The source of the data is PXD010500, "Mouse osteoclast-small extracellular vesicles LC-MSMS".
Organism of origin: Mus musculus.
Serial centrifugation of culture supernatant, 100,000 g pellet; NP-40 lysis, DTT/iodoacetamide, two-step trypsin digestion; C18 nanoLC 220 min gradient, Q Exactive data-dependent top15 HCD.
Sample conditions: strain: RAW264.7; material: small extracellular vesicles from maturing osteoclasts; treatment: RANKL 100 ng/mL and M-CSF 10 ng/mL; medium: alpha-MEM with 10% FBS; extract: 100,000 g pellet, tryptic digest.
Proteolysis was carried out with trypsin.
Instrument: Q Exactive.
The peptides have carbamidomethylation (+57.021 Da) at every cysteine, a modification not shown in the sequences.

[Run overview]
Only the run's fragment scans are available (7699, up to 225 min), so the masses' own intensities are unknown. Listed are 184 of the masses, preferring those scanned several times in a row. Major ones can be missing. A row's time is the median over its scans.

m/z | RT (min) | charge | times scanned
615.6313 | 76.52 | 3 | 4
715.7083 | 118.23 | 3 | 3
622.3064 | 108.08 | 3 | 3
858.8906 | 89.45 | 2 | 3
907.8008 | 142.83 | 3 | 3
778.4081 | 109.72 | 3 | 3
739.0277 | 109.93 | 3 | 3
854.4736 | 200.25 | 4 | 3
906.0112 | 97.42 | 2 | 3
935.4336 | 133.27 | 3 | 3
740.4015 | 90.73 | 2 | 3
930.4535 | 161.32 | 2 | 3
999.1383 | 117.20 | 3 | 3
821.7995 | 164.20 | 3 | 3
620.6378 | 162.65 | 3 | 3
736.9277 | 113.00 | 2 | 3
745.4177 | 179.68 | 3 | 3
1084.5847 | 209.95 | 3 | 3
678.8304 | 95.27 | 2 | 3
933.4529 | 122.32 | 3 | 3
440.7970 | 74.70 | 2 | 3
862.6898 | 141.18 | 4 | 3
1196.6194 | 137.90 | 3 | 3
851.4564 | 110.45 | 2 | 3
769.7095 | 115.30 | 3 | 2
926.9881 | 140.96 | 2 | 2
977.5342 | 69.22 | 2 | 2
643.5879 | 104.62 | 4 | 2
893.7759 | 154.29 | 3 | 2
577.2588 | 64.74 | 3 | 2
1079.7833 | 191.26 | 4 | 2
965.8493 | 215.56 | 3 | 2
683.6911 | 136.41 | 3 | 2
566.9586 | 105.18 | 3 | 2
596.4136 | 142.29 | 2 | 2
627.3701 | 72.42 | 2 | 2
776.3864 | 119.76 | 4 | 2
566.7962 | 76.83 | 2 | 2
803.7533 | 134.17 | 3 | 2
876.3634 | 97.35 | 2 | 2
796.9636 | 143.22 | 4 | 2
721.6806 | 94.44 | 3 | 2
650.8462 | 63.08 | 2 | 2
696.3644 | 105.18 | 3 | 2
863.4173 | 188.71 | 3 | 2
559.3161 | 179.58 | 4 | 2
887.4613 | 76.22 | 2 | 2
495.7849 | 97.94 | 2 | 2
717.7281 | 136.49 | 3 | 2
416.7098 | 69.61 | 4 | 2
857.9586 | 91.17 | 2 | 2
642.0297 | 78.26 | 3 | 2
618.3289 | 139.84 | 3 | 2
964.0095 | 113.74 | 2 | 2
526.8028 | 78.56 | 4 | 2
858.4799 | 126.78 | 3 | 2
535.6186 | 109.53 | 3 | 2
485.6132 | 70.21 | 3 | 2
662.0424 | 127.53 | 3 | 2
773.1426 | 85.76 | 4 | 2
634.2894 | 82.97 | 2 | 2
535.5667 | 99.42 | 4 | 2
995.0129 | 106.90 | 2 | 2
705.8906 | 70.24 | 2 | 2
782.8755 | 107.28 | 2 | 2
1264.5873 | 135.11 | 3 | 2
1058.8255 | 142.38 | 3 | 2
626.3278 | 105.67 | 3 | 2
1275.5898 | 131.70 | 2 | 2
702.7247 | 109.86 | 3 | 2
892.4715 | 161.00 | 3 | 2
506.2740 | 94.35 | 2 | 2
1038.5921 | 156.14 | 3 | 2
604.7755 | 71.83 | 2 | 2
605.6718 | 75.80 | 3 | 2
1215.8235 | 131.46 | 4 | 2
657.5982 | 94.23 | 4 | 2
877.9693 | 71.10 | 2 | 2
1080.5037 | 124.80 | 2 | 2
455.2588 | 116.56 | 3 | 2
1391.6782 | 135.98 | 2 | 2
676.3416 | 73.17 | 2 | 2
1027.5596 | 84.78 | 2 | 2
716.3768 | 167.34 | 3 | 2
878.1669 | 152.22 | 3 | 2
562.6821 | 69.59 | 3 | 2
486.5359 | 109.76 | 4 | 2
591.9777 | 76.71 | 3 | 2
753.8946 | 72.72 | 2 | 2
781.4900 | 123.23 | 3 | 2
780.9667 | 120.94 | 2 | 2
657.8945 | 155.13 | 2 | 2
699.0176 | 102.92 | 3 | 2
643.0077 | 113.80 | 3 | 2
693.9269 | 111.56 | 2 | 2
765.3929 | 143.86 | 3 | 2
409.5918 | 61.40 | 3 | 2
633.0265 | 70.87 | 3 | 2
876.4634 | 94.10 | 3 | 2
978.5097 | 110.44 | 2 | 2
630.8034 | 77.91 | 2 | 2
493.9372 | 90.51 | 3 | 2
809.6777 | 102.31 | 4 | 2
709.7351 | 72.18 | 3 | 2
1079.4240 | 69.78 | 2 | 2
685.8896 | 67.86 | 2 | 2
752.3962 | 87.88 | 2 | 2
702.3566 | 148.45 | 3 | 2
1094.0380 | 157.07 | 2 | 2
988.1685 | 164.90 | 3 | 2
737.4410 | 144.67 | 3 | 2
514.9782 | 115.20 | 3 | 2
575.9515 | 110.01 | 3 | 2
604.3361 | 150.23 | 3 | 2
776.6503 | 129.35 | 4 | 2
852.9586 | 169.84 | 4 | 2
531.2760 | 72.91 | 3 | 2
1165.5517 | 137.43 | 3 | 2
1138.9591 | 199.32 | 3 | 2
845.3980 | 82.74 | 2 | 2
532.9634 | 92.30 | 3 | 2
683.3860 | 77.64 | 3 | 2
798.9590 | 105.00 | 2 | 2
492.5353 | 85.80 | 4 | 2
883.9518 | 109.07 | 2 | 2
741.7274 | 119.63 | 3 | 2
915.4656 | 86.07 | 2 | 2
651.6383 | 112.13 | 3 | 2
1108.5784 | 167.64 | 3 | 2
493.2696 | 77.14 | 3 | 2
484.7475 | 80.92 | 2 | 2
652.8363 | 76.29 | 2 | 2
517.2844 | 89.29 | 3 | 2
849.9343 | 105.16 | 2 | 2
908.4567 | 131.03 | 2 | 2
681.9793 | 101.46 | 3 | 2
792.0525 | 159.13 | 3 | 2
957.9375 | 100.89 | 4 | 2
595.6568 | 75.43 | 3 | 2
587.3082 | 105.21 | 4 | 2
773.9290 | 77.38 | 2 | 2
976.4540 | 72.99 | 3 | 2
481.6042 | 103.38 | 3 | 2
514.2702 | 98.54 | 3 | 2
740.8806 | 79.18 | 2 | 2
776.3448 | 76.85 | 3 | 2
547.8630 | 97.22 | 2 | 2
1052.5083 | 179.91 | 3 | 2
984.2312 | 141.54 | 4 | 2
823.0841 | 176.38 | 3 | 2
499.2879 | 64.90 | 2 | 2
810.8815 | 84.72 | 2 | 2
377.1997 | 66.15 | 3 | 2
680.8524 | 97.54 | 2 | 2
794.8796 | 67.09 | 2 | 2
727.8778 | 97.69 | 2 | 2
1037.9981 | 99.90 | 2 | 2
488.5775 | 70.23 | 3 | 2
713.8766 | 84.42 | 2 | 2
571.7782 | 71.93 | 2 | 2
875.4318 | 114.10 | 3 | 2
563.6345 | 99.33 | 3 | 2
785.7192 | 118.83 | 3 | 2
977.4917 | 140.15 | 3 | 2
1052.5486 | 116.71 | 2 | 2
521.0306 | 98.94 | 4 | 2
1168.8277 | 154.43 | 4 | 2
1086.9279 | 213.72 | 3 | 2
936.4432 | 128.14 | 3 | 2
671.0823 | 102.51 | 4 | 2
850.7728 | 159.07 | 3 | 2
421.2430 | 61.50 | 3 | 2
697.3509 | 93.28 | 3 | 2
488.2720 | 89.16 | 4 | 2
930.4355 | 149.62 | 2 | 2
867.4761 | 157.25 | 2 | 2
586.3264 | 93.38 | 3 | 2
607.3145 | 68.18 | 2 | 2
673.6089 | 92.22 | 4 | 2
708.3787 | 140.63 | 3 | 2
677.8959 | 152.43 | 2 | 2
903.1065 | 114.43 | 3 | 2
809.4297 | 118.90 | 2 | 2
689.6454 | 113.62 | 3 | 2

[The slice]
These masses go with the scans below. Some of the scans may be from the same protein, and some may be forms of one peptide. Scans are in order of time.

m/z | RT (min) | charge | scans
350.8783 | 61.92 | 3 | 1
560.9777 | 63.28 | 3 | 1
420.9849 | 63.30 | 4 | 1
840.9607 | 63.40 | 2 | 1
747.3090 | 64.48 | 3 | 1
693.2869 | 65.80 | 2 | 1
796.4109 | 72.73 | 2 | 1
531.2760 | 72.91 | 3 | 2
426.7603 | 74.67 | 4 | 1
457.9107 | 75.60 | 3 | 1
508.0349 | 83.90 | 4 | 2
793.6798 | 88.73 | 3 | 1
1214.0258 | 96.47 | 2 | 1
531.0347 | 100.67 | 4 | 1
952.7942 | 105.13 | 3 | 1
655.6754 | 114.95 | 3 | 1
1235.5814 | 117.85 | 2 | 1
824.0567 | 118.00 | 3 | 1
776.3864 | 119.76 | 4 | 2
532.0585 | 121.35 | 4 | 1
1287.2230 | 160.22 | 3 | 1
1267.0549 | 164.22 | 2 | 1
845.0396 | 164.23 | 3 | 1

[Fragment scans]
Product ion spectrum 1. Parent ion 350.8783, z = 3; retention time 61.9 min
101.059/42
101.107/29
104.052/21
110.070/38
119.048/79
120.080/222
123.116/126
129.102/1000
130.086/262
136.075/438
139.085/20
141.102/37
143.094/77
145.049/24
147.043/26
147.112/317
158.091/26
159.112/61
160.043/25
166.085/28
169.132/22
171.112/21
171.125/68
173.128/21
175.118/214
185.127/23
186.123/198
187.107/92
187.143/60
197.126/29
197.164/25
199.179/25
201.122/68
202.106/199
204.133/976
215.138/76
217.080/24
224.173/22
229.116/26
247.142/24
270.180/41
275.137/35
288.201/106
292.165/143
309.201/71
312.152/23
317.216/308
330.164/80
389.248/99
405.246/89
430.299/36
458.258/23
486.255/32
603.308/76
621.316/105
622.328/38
Candidates: {"YKITDIIGK": "very likely, 85%", "other": "long shot, 15%"}
Peak identities: 101.107 -> imm(K); 129.102 -> y1-H2O; 130.086 -> y1-NH3; 136.075 -> imm(Y); 147.112 -> y1; 159.112 -> y3++; 171.112 -> int(IG); 186.123 -> y2-H2O; 187.107 -> y2-NH3; 187.143 -> int(IT-CO); 197.126 -> int(IT-H2O); 201.122 -> int(DI-CO); 204.133 -> y2; 215.138 -> int(IT); 217.080 -> int(TD); 229.116 -> int(DI); 275.137 -> b2-NH3; 292.165 -> b2; 312.152 -> int(ITD-H2O); 317.216 -> y3; 330.164 -> int(ITD); 405.246 -> b3; 430.299 -> y4; 458.258 -> int(KITD); 603.308 -> b5-H2O; 621.316 -> b5

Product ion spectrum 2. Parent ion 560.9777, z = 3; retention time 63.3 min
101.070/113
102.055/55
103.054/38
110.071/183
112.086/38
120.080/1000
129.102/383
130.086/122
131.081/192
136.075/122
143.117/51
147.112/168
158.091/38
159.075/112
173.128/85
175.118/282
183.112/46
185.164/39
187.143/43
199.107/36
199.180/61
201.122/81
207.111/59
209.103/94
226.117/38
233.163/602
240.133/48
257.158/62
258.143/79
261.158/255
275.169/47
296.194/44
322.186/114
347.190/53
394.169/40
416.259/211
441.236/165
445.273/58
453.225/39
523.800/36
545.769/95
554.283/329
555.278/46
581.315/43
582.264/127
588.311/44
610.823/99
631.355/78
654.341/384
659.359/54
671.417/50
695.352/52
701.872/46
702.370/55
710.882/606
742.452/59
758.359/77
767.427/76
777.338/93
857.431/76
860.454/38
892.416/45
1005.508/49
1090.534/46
Candidates: {"FLLSLPEHRGDAAVR": "near certain, 99%"}
Peak identities: 102.055 -> imm(E); 110.071 -> imm(H); 112.086 -> imm(R-NH3); 120.080 -> imm(F); 158.091 -> y1-NH3; 173.128 -> int(LS-CO); 175.118 -> y1; 183.112 -> int(LS-H2O); 201.122 -> int(LS); 233.163 -> a2; 257.158 -> y2-NH3; 261.158 -> b2; 416.259 -> y4; 441.236 -> y8++; 545.769 -> y10-NH3++; 554.283 -> y10++; 588.311 -> y6; 610.823 -> y11++; 654.341 -> y12++; 701.872 -> y13-H2O++; 702.370 -> y13-NH3++; 710.882 -> y13++; 767.427 -> y14++; 1090.534 -> y10-NH3

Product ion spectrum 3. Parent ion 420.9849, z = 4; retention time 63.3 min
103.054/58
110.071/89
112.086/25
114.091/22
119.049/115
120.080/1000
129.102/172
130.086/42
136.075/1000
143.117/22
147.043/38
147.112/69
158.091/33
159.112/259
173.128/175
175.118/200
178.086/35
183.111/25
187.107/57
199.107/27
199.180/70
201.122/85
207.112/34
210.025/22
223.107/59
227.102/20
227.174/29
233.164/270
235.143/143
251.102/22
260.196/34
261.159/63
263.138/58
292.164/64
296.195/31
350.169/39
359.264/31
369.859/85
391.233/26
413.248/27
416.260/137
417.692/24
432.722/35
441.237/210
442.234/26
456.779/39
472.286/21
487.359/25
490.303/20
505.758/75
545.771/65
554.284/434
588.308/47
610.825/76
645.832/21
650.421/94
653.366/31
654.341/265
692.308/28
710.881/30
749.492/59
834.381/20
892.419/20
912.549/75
The same neutral mass as scan 2, at another charge and at about the same time. Shared peaks include that scan's y1, y4, y6, y8++, y10++, y11++, y12++ and y13++.
Candidates: {"FLLSLPEHRGDAAVR": "near certain, 99%"}
Peak identities: 110.071 -> imm(H); 112.086 -> imm(R-NH3); 120.080 -> imm(F); 158.091 -> y1-NH3; 173.128 -> int(LS-CO); 175.118 -> y1; 183.111 -> int(LS-H2O); 199.107 -> int(PE-CO); 199.180 -> int(LL-CO); 201.122 -> int(LS); 227.102 -> int(PE); 227.174 -> int(LL); 233.164 -> a2; 261.159 -> b2; 369.859 -> y10+++; 416.260 -> y4; 432.722 -> y8-NH3++; 441.237 -> y8++; 505.758 -> y9++; 545.771 -> y10-NH3++; 554.284 -> y10++; 588.308 -> y6; 610.825 -> y11++; 645.832 -> y12-NH3++; 654.341 -> y12++; 692.308 -> int(PEHRGD); 710.881 -> y13++

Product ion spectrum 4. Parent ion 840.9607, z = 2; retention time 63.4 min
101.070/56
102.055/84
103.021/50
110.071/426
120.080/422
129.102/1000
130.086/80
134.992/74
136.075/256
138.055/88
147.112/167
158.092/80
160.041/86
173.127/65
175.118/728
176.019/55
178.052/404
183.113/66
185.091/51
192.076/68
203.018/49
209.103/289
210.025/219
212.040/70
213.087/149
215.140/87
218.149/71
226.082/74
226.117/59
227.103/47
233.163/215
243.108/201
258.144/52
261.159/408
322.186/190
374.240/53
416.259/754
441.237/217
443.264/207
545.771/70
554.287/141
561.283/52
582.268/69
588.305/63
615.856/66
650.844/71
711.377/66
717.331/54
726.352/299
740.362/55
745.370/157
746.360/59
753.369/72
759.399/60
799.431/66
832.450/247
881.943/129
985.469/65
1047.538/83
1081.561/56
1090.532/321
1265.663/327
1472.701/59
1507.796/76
The same neutral mass as scan 3, at another charge and at about the same time. Recurring here: scan 3's b2, y1, y4, y6, y8++ and y10++.
Candidates: {"FLLSLPEHRGDAAVR": "near certain, 99%"}
Peak identities: 102.055 -> imm(E); 110.071 -> imm(H); 120.080 -> imm(F); 158.092 -> y1-NH3; 175.118 -> y1; 227.103 -> int(PE); 233.163 -> a2; 261.159 -> b2; 374.240 -> b3; 416.259 -> y4; 441.237 -> y8++; 443.264 -> b4-H2O; 545.771 -> y10-NH3++; 554.287 -> y10++; 588.305 -> y6; 832.450 -> p-NH3++; 1090.532 -> y10-NH3; 1265.663 -> b11

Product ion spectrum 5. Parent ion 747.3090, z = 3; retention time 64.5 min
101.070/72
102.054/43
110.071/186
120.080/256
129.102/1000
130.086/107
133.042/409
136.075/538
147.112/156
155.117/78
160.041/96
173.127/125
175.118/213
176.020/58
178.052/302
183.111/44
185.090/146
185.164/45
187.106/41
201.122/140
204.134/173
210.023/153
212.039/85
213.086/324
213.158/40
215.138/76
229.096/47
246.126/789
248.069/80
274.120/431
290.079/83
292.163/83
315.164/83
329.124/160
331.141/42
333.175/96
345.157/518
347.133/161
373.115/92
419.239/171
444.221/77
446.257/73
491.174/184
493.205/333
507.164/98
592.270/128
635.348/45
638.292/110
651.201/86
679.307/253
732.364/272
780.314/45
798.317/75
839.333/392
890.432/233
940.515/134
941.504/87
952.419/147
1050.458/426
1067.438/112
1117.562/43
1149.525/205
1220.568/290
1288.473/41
Candidates: {"YKCSVCPDYDLCSVCEGK": "near certain, 99%"}
Peak identities: 102.054 -> imm(E); 129.102 -> y1-H2O; 130.086 -> y1-NH3; 133.042 -> imm(C(cam)); 136.075 -> imm(Y); 147.112 -> y1; 187.106 -> y2-NH3; 204.134 -> y2; 292.163 -> b2; 315.164 -> y3-H2O; 329.124 -> int(CSV-H2O); 333.175 -> y3; 347.133 -> int(CSV); 373.115 -> int(CPD); 491.174 -> int(PDYD); 493.205 -> y4; 507.164 -> int(CSVC); 592.270 -> y5; 638.292 -> b5; 679.307 -> y6; 780.314 -> b6-H2O; 798.317 -> b6; 839.333 -> y7; 952.419 -> y8; 1067.438 -> y9; 1288.473 -> b10

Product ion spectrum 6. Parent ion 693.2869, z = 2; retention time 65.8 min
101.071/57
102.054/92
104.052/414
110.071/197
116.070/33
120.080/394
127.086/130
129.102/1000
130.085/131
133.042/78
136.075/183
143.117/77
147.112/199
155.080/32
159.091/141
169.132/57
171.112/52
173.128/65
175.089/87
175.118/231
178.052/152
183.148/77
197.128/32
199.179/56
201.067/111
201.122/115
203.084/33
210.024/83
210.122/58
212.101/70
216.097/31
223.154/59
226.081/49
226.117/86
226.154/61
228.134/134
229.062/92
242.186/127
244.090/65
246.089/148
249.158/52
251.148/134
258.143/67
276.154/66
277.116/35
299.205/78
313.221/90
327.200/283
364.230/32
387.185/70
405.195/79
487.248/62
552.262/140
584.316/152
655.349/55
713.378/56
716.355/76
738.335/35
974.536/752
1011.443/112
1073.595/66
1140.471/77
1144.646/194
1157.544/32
Candidates: {"MNESDAWFEEK": "near certain, 99%"}
Peak identities: 102.054 -> imm(E); 104.052 -> imm(M); 120.080 -> imm(F); 129.102 -> y1-H2O; 130.085 -> y1-NH3; 147.112 -> y1; 159.091 -> imm(W); 229.062 -> b2-NH3; 246.089 -> b2; 258.143 -> y2-H2O; 276.154 -> y2; 387.185 -> y3-H2O; 405.195 -> y3; 552.262 -> y4; 738.335 -> y5; 1011.443 -> y8; 1140.471 -> y9

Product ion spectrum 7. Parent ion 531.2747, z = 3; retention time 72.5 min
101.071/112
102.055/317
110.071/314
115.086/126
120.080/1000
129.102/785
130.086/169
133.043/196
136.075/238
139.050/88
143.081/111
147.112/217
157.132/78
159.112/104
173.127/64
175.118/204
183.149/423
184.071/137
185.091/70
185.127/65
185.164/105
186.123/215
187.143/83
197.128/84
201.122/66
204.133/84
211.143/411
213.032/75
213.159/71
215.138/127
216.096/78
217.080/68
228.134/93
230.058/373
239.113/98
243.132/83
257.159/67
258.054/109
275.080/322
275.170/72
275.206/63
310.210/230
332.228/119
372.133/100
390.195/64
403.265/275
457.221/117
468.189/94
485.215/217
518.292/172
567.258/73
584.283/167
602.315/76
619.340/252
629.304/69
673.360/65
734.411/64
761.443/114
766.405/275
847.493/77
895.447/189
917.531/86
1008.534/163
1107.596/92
Candidates: {"CNPLVLEFTDAGKK": "near certain, 99%"}
Peak identities: 102.055 -> imm(E); 120.080 -> imm(F); 129.102 -> y1-H2O; 130.086 -> y1-NH3; 133.043 -> a1; 147.112 -> y1; 183.149 -> int(PL-CO); 185.164 -> int(LV-CO); 186.123 -> int(GK); 211.143 -> int(PL); 213.159 -> int(LV); 215.138 -> int(LE-CO); 217.080 -> int(TD); 243.132 -> int(LE); 257.159 -> int(AGK); 258.054 -> b2-NH3; 275.080 -> b2; 275.206 -> y2; 310.210 -> int(PLV); 332.228 -> y3; 372.133 -> b3; 403.265 -> y4; 457.221 -> a4; 468.189 -> b4-NH3; 485.215 -> b4; 518.292 -> y5; 567.258 -> b5-NH3; 584.283 -> b5; 602.315 -> y6-NH3; 619.340 -> y6; 766.405 -> y7; 895.447 -> y8; 1008.534 -> y9; 1107.596 -> y10

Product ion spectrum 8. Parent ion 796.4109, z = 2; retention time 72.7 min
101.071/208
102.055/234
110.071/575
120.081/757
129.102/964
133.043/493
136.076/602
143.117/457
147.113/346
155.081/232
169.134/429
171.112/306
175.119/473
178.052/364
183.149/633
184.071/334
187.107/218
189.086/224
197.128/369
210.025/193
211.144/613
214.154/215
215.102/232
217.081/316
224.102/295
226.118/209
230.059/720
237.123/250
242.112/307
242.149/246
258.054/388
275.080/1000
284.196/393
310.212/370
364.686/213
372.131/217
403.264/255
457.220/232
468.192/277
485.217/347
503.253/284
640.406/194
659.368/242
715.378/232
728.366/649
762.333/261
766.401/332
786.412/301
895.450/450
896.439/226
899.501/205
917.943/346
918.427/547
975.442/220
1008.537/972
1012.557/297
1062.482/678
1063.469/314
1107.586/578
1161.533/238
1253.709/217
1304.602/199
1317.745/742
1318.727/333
Same neutral mass as scan 7, in a different charge state and at about the same time. Recurring here: that scan's b3, b4, y1, y4, y7, y8, y9 and y10.
Candidates: {"CNPLVLEFTDAGKK": "near certain, 99%"}
Peak identities: 102.055 -> imm(E); 120.081 -> imm(F); 129.102 -> y1-H2O; 133.043 -> a1; 147.113 -> y1; 258.054 -> b2-NH3; 275.080 -> b2; 310.212 -> int(PLV); 372.131 -> b3; 403.264 -> y4; 457.220 -> a4; 468.192 -> b4-NH3; 485.217 -> b4; 659.368 -> y12++; 766.401 -> y7; 895.450 -> y8; 1008.537 -> y9; 1107.586 -> y10; 1317.745 -> y12

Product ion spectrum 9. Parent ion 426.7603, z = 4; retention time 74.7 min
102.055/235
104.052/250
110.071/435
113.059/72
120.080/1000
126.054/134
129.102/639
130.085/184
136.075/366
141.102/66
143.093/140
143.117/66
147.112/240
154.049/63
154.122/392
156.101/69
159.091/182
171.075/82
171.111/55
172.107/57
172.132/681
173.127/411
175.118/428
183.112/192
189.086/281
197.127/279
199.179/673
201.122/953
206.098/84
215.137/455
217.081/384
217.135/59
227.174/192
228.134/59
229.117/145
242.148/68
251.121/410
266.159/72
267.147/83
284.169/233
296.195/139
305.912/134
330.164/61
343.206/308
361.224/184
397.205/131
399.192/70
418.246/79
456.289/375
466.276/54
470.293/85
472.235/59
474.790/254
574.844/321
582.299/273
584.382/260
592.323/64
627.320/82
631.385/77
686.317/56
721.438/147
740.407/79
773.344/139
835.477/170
Candidates: {"LISELSLLNHKLPAR": "near certain, 99%"}
Peak identities: 102.055 -> imm(E); 110.071 -> imm(H); 172.107 -> y3++; 175.118 -> y1; 199.179 -> a2; 227.174 -> b2; 296.195 -> b3-H2O; 330.164 -> int(ISE); 343.206 -> y3; 361.224 -> y6++; 418.246 -> y7++; 456.289 -> y4; 466.276 -> y8-NH3++; 474.790 -> y8++; 574.844 -> y10++; 584.382 -> y5; 631.385 -> y11++; 721.438 -> y6; 835.477 -> y7

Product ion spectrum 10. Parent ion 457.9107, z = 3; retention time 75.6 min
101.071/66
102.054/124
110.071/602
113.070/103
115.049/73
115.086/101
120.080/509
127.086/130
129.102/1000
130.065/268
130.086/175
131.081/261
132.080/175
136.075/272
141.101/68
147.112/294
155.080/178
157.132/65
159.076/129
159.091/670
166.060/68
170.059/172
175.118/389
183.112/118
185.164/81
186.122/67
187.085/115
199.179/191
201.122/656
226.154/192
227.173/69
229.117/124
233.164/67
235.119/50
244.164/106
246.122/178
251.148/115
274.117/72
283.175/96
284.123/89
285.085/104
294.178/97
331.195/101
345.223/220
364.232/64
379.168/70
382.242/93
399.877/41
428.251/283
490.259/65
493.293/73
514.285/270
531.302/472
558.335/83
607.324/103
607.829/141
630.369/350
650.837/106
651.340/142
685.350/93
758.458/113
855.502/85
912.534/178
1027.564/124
Candidates: {"ASWDGPKVWGLR": "near certain, 99%"}
Peak identities: 131.081 -> a2; 159.076 -> b2; 159.091 -> imm(W); 175.118 -> y1; 283.175 -> int(GPK); 345.223 -> y3; 382.242 -> int(GPKV); 514.285 -> y9++; 531.302 -> y4; 607.324 -> y10++; 607.829 -> y10++ 13C; 630.369 -> y5; 650.837 -> y11++; 651.340 -> y11++ 13C; 758.458 -> y6; 912.534 -> y8; 1027.564 -> y9

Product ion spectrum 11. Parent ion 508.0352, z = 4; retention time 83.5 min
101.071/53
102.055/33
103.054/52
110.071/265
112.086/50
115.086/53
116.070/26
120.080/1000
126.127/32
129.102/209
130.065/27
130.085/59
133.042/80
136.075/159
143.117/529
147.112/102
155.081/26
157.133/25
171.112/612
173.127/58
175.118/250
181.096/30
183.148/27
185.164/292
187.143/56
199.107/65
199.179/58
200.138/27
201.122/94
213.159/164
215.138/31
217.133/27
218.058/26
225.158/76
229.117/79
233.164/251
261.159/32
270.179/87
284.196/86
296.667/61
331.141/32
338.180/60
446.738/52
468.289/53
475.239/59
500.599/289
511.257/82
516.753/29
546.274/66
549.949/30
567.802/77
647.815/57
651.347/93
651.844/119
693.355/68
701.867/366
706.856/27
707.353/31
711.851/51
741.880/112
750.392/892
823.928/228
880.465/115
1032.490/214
Candidates: {"VAVLFPTLRPGGFQAHYR": "near certain, 99%"}
Peak identities: 101.071 -> imm(Q); 110.071 -> imm(H); 112.086 -> imm(R-NH3); 120.080 -> imm(F); 136.075 -> imm(Y); 143.117 -> a2; 155.081 -> int(PG); 171.112 -> b2; 175.118 -> y1; 181.096 -> int(PT-H2O); 185.164 -> int(VL-CO); 187.143 -> int(TL-CO); 199.107 -> int(PT); 213.159 -> int(VL); 215.138 -> int(TL); 233.164 -> int(LF-CO); 261.159 -> int(LF); 270.179 -> b3; 284.196 -> int(AVL); 338.180 -> y2; 468.289 -> int(PTLR); 475.239 -> y3; 500.599 -> y13+++; 516.753 -> y9++; 546.274 -> y4; 651.347 -> y11++; 651.844 -> y11++ 13C; 693.355 -> y12-NH3++; 701.867 -> y12++; 741.880 -> y13-NH3++; 750.392 -> y13++; 823.928 -> y14++; 880.465 -> y15++; 1032.490 -> y9

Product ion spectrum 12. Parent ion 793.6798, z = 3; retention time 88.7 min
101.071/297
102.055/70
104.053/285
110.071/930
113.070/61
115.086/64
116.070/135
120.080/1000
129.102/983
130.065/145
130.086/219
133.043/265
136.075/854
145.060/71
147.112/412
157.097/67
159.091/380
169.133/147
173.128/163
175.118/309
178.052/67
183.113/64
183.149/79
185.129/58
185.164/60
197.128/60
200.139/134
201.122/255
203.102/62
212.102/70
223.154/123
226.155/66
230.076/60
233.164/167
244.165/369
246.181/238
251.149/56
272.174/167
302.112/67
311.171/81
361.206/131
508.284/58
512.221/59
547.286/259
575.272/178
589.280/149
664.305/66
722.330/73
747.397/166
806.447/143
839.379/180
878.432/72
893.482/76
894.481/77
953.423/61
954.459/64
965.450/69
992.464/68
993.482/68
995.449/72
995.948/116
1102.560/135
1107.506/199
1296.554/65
Candidates: {"AKCSQFCTTGMDGGMSIWDVK": "near certain, 99%"}
Peak identities: 101.071 -> imm(Q); 104.053 -> imm(M); 120.080 -> imm(F); 129.102 -> y1-H2O; 130.086 -> y1-NH3; 133.043 -> imm(C(cam)); 147.112 -> y1; 159.091 -> imm(W); 183.113 -> b2-NH3; 200.139 -> b2; 230.076 -> int(DGG); 246.181 -> y2; 361.206 -> y3; 547.286 -> y4; 722.330 -> b6; 747.397 -> y6; 878.432 -> y7; 1107.506 -> y10

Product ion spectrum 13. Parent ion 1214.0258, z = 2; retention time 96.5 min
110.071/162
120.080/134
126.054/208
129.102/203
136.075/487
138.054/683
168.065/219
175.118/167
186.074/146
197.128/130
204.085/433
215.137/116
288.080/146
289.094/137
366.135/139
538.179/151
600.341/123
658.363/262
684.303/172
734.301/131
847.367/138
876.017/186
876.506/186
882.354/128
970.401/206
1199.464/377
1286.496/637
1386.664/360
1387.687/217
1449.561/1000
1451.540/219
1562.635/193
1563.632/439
Candidates: {"YSDGDLTLIYSGGDECSSGFQR": "very likely, 90%"}
Peak identities: 120.080 -> imm(F); 136.075 -> imm(Y); 175.118 -> y1; 197.128 -> int(LT-H2O); 215.137 -> int(LT); 288.080 -> int(DGD); 366.135 -> b3; 538.179 -> b5; 734.301 -> b7-H2O; 847.367 -> b8-H2O; 970.401 -> y8; 1199.464 -> y11; 1286.496 -> y12; 1449.561 -> y13; 1562.635 -> y14

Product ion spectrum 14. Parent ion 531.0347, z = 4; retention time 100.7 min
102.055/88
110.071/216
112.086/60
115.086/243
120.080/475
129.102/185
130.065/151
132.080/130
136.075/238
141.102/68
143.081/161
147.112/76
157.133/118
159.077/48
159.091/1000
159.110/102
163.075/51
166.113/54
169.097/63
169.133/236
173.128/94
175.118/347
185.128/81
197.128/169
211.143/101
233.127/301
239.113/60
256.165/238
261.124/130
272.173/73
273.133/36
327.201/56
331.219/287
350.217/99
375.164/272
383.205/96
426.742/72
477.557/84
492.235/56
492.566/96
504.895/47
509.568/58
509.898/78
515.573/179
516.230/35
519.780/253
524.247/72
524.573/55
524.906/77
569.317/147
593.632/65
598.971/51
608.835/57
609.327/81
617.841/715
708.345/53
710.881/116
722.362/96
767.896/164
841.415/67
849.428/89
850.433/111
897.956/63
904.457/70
Candidates: {"AALAPYNWPVWLGVHDRR": "near certain, 99%"}
Peak identities: 110.071 -> imm(H); 112.086 -> imm(R-NH3); 115.086 -> a2; 136.075 -> imm(Y); 141.102 -> int(AP-CO); 143.081 -> b2; 157.133 -> int(AL-CO); 159.091 -> imm(W); 166.113 -> y2++; 169.097 -> int(AP); 169.133 -> int(PV-CO); 175.118 -> y1; 185.128 -> int(AL); 197.128 -> int(PV); 233.127 -> int(PY-CO); 256.165 -> b3; 261.124 -> int(PY); 327.201 -> b4; 331.219 -> y2; 375.164 -> int(PYN); 383.205 -> int(WPV); 426.742 -> y7++; 519.780 -> y8++; 569.317 -> y9++; 598.971 -> y14+++; 608.835 -> y10-H2O++; 609.327 -> y10-NH3++; 617.841 -> y10++; 710.881 -> y11++; 722.362 -> y6-NH3; 767.896 -> y12++; 849.428 -> y13++; 897.956 -> y14++

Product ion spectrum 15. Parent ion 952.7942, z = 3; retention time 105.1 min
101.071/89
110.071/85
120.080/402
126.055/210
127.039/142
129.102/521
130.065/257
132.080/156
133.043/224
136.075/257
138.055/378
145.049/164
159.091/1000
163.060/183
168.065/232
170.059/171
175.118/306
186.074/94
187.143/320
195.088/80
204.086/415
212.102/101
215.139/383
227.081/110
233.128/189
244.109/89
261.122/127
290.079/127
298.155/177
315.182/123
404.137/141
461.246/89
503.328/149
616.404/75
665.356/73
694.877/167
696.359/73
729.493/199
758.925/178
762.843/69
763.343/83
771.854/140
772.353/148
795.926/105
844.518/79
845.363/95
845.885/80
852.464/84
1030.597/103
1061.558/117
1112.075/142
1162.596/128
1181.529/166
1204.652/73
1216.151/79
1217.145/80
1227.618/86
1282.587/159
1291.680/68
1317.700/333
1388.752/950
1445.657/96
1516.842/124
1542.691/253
Candidates: {"WGCETTGQAYWKPSSSWDLISLKR": "near certain, 99%"}
Peak identities: 101.071 -> imm(Q); 133.043 -> imm(C(cam)); 136.075 -> imm(Y); 159.091 -> imm(W); 175.118 -> y1; 244.109 -> b2; 404.137 -> b3; 503.328 -> y4; 616.404 -> y5; 694.877 -> y12++; 729.493 -> y6; 758.925 -> y13++; 844.518 -> y7; 1030.597 -> y8; 1061.558 -> y18++; 1112.075 -> y19++; 1162.596 -> y20++; 1204.652 -> y10; 1291.680 -> y11; 1388.752 -> y12; 1516.842 -> y13
Apparently also in the isolation window: TLFPYTGTNEDELTFR (2+), giving 215.139 -> b2; 665.356 -> y5; 1181.529 -> y10; 1282.587 -> y11; 1542.691 -> y13

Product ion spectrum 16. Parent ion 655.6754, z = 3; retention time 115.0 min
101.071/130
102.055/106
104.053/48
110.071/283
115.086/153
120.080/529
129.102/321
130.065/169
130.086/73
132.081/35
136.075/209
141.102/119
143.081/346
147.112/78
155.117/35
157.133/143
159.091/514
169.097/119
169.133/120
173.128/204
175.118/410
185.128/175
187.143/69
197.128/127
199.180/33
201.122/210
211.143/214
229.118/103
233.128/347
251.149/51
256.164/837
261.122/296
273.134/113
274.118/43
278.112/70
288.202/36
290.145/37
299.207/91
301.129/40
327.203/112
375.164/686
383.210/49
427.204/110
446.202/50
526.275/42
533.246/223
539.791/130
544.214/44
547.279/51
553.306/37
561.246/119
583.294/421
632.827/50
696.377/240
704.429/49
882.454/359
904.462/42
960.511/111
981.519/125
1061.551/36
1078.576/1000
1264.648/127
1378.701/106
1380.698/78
Compared with scan 14, this peptide measures about 156.11 Da lighter. Recurring here: scan 14's b2, b3, b4 and y1. Moved by the same mass, divided by the ion's charge: that scan's y10++ to 539.791 (y9++ here), y11++ to 632.827 (y10++ here).
Candidates: {"AALAPYNWPVWLGVHDR": "near certain, 99%"}
Peak identities: 110.071 -> imm(H); 115.086 -> a2; 136.075 -> imm(Y); 141.102 -> int(AP-CO); 143.081 -> b2; 157.133 -> int(AL-CO); 159.091 -> imm(W); 169.097 -> int(AP); 169.133 -> int(PV-CO); 175.118 -> y1; 185.128 -> int(AL); 197.128 -> int(PV); 233.128 -> int(PY-CO); 256.164 -> b3; 261.122 -> int(PY); 273.134 -> int(NW-CO); 278.112 -> int(YN); 290.145 -> y2; 299.207 -> a4; 301.129 -> int(NW); 327.203 -> b4; 375.164 -> int(PYN); 383.210 -> int(WPV); 427.204 -> y3; 446.202 -> int(APYN); 526.275 -> y4; 539.791 -> y9++; 561.246 -> int(PYNW); 583.294 -> y5; 632.827 -> y10++; 696.377 -> y6; 882.454 -> y7; 981.519 -> y8; 1061.551 -> y9-NH3; 1078.576 -> y9; 1264.648 -> y10; 1378.701 -> y11

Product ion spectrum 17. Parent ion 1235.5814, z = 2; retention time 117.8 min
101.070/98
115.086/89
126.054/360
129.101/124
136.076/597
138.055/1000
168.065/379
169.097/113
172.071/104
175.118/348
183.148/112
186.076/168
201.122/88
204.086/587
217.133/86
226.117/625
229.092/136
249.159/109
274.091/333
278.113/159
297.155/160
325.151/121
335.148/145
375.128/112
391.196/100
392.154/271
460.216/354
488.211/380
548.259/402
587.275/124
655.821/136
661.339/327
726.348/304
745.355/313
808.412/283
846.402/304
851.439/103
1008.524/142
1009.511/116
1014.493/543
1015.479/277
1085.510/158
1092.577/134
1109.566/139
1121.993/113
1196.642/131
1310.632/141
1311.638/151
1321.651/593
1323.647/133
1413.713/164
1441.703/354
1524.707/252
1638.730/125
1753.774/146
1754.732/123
Candidates: {"LNGGYLVDDSDPDTSLFINVCR": "very likely, 90%"}
Peak identities: 136.076 -> imm(Y); 175.118 -> y1; 229.092 -> int(NGG); 278.113 -> int(GGY); 325.151 -> b4-NH3; 335.148 -> y2; 391.196 -> int(GGYL); 392.154 -> int(NGGY); 488.211 -> b5-NH3; 548.259 -> y4; 661.339 -> y5; 808.412 -> y6; 1008.524 -> y8; 1109.566 -> y9; 1321.651 -> y11; 1638.730 -> y14; 1753.774 -> y15

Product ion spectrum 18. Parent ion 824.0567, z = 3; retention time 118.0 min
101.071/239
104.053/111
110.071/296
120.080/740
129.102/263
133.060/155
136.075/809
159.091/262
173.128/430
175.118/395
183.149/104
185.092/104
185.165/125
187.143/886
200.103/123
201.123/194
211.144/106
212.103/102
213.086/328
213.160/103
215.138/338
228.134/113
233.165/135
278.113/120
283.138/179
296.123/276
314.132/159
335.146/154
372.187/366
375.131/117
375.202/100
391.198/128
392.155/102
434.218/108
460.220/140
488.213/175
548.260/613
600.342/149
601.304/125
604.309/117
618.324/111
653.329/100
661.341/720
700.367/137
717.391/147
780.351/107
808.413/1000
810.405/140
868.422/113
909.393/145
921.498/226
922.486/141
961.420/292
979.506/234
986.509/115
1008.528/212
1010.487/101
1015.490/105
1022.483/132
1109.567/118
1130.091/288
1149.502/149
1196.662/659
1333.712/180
Same neutral mass as scan 17, at another charge and at about the same time. Recurring here: scan 17's y1, y2, y4, y5, y6, y8 and y9.
Candidates: {"LNGGYLVDDSDPDTSLFINVCR": "near certain, 99%"}
Peak identities: 120.080 -> imm(F); 136.075 -> imm(Y); 175.118 -> y1; 228.134 -> b2; 278.113 -> int(GGY); 296.123 -> int(PDT-H2O); 314.132 -> int(PDT); 335.146 -> y2; 375.202 -> int(FIN); 391.198 -> int(GGYL); 392.155 -> int(NGGY); 434.218 -> y3; 488.213 -> b5-NH3; 548.260 -> y4; 601.304 -> b6-NH3; 618.324 -> b6; 661.341 -> y5; 700.367 -> b7-NH3; 717.391 -> b7; 808.413 -> y6; 921.498 -> y7; 1008.528 -> y8; 1109.567 -> y9; 1149.502 -> b11

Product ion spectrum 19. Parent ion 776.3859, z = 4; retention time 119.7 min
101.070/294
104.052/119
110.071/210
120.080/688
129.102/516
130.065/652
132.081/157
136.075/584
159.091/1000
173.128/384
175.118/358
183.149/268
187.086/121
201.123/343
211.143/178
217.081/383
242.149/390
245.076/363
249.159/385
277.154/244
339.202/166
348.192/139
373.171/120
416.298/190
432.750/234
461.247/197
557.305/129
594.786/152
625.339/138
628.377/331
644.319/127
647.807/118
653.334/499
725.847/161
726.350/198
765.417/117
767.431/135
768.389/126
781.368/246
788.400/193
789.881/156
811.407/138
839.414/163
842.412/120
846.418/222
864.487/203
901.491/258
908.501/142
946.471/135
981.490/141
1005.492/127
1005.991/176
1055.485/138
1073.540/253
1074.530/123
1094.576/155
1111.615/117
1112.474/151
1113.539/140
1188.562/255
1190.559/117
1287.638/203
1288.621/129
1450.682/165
Candidates: {"VRDGPQWTDGVTVLQYVDGDLCPDKIR": "near certain, 99%"}
Peak identities: 101.070 -> imm(Q); 120.080 -> b2-NH3++; 136.075 -> imm(Y); 159.091 -> imm(W); 173.128 -> int(VT-CO); 175.118 -> y1; 201.123 -> int(VT); 217.081 -> int(TD); 242.149 -> int(LQ); 373.171 -> int(TDGV); 416.298 -> y3; 594.786 -> y10++; 625.339 -> a6; 628.377 -> y5; 644.319 -> y11++; 647.807 -> b12-H2O++; 653.334 -> b6; 725.847 -> y12++; 726.350 -> y12++ 13C; 781.368 -> y13-NH3++; 788.400 -> y6; 789.881 -> y13++; 839.414 -> b7; 846.418 -> y14++; 901.491 -> y7; 946.471 -> y16++; 1055.485 -> b9; 1073.540 -> y9; 1188.562 -> y10; 1287.638 -> y11; 1450.682 -> y12

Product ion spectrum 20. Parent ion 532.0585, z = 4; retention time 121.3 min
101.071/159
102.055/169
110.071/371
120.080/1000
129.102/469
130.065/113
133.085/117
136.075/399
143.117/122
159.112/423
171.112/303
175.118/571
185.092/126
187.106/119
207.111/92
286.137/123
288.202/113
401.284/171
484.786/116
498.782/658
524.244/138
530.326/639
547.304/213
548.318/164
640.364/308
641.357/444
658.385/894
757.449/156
Candidates: {"FRKDPPLAAVTTAVQELLR": "near certain, 99%"}
Peak identities: 101.071 -> imm(Q); 102.055 -> imm(E); 120.080 -> imm(F); 143.117 -> int(AV-CO); 171.112 -> int(AV); 175.118 -> y1; 288.202 -> y2; 401.284 -> y3; 498.782 -> b9++; 530.326 -> y4; 548.318 -> b10++; 640.364 -> b12-H2O++; 641.357 -> y5-NH3; 658.385 -> y5; 757.449 -> y6

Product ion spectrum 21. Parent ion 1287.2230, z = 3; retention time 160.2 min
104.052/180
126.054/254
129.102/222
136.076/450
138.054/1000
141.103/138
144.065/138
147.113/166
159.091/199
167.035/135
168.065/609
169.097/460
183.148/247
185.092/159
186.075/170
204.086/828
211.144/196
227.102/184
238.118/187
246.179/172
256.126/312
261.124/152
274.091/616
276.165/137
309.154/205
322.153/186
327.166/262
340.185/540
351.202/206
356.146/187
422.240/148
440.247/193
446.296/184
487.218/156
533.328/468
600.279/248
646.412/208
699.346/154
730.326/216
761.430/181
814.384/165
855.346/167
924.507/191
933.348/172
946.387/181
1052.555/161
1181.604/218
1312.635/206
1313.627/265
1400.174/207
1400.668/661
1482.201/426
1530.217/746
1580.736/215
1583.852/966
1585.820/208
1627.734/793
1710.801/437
Candidates: {"WYTSYACPEEPLECMVTDPSMMEQYDLSSLVK": "very likely, 90%"}
Peak identities: 104.052 -> imm(M); 129.102 -> y1-H2O; 136.076 -> imm(Y); 147.113 -> y1; 159.091 -> imm(W); 246.179 -> y2; 322.153 -> a2; 446.296 -> y4; 533.328 -> y5; 646.412 -> y6; 761.430 -> y7; 814.384 -> y14++; 924.507 -> y8; 1052.555 -> y9; 1181.604 -> y10; 1312.635 -> y11

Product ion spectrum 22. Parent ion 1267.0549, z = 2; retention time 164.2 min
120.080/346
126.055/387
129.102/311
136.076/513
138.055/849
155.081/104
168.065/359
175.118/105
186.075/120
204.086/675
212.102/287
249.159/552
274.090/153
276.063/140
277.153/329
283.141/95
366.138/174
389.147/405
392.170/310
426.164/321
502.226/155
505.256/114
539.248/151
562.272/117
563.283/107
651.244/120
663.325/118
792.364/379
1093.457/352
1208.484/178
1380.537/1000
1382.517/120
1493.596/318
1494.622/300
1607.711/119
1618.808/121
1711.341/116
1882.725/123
Candidates: {"LYFDLCDLIGDDWDETGLGCR": "near certain, 99%"}
Peak identities: 120.080 -> imm(F); 136.076 -> imm(Y); 175.118 -> y1; 249.159 -> a2; 276.063 -> int(CD); 277.153 -> b2; 389.147 -> int(DLC); 392.170 -> y3; 426.164 -> int(YFD); 502.226 -> int(LCDL); 505.256 -> y4; 539.248 -> b4; 562.272 -> y5; 663.325 -> y6; 792.364 -> y7; 1093.457 -> y9; 1208.484 -> y10; 1380.537 -> y12; 1493.596 -> y13

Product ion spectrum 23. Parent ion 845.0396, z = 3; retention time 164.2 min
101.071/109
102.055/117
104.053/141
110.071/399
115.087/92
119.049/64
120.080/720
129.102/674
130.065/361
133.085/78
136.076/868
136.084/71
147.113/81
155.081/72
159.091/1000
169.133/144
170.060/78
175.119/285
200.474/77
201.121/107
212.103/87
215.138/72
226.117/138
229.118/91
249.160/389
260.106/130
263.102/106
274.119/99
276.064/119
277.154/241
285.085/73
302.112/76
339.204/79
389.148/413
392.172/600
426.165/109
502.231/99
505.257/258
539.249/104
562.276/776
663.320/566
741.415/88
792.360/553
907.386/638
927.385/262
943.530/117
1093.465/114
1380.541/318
Same neutral mass as scan 22, in a different charge state and at about the same time. The peaks in common include that scan's y1, y3, y4, y5, y6, y7, y9 and y12.
Candidates: {"LYFDLCDLIGDDWDETGLGCR": "near certain, 99%"}
Peak identities: 102.055 -> imm(E); 120.080 -> imm(F); 136.076 -> imm(Y); 159.091 -> imm(W); 175.119 -> y1; 201.121 -> int(DL-CO); 229.118 -> int(DL); 249.160 -> a2; 263.102 -> int(FD); 274.119 -> int(LC); 276.064 -> int(CD); 277.154 -> b2; 302.112 -> int(DW); 389.148 -> int(DLC); 392.172 -> y3; 426.165 -> int(YFD); 502.231 -> int(LCDL); 505.257 -> y4; 539.249 -> b4; 562.276 -> y5; 663.320 -> y6; 792.360 -> y7; 907.386 -> y8; 927.385 -> b7; 1093.465 -> y9; 1380.541 -> y12

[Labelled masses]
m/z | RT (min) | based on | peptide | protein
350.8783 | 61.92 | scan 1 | YKITDIIGK | -
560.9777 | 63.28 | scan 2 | FLLSLPEHRGDAAVR | Psmd6
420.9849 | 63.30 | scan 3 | FLLSLPEHRGDAAVR | Psmd6
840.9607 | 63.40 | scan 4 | FLLSLPEHRGDAAVR | Psmd6
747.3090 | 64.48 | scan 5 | YKCSVCPDYDLCSVCEGK | Sqstm1
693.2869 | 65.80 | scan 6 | MNESDAWFEEK | Snx2
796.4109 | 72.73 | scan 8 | CNPLVLEFTDAGKK | MLV-related proviral Env polyprotein (P10404)
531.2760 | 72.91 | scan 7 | CNPLVLEFTDAGKK | MLV-related proviral Env polyprotein (P10404)
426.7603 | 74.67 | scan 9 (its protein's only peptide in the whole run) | LISELSLLNHKLPAR | Pi4kb (rests on one peptide)
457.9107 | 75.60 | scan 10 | ASWDGPKVWGLR | MLV-related proviral Env polyprotein (P10404)
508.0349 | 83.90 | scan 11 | VAVLFPTLRPGGFQAHYR | Sqstm1
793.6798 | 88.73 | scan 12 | AKCSQFCTTGMDGGMSIWDVK | Arpc1b
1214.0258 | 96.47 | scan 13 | YSDGDLTLIYSGGDECSSGFQR | Igf2r
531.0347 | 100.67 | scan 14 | AALAPYNWPVWLGVHDRR | Clec11a
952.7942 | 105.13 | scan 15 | WGCETTGQAYWKPSSSWDLISLKR | MLV-related proviral Env polyprotein (P10404)
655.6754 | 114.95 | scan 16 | AALAPYNWPVWLGVHDR | Clec11a
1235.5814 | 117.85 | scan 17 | LNGGYLVDDSDPDTSLFINVCR | Igf2r
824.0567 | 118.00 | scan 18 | LNGGYLVDDSDPDTSLFINVCR | Igf2r
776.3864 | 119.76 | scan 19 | VRDGPQWTDGVTVLQYVDGDLCPDKIR | Igf2r
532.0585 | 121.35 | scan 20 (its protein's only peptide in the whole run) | FRKDPPLAAVTTAVQELLR | Skic2 (rests on one peptide)
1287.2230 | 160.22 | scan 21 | WYTSYACPEEPLECMVTDPSMMEQYDLSSLVK | Igf2r
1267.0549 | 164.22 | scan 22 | LYFDLCDLIGDDWDETGLGCR | MLV-related proviral Env polyprotein (P10404)
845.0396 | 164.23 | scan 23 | LYFDLCDLIGDDWDETGLGCR | MLV-related proviral Env polyprotein (P10404)

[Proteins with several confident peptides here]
- Scans 5 and 11: 2 peptides of Sequestosome-1 (Sqstm1, Q64337). These scans cover residues 51-68 and 140-157 of its 442 residues.
- Scans 7, 8, 10, 15, 22 and 23: 4 peptides of MLV-related proviral Env polyprotein (P10404). These scans cover residues 73-93, 129-152 and 181-206 of its 641 residues.
- Scans 13, 17, 18, 19 and 21: 4 peptides of Cation-independent mannose-6-phosphate receptor (Igf2r, Q07113). These scans cover residues 187-208, 400-421, 747-778 and 1433-1459 of its 2483 residues.
- Scans 14 and 16: 2 peptides of C-type lectin domain family 11 member A (Clec11a, O88200). These scans cover residues 234-251 of its 328 residues.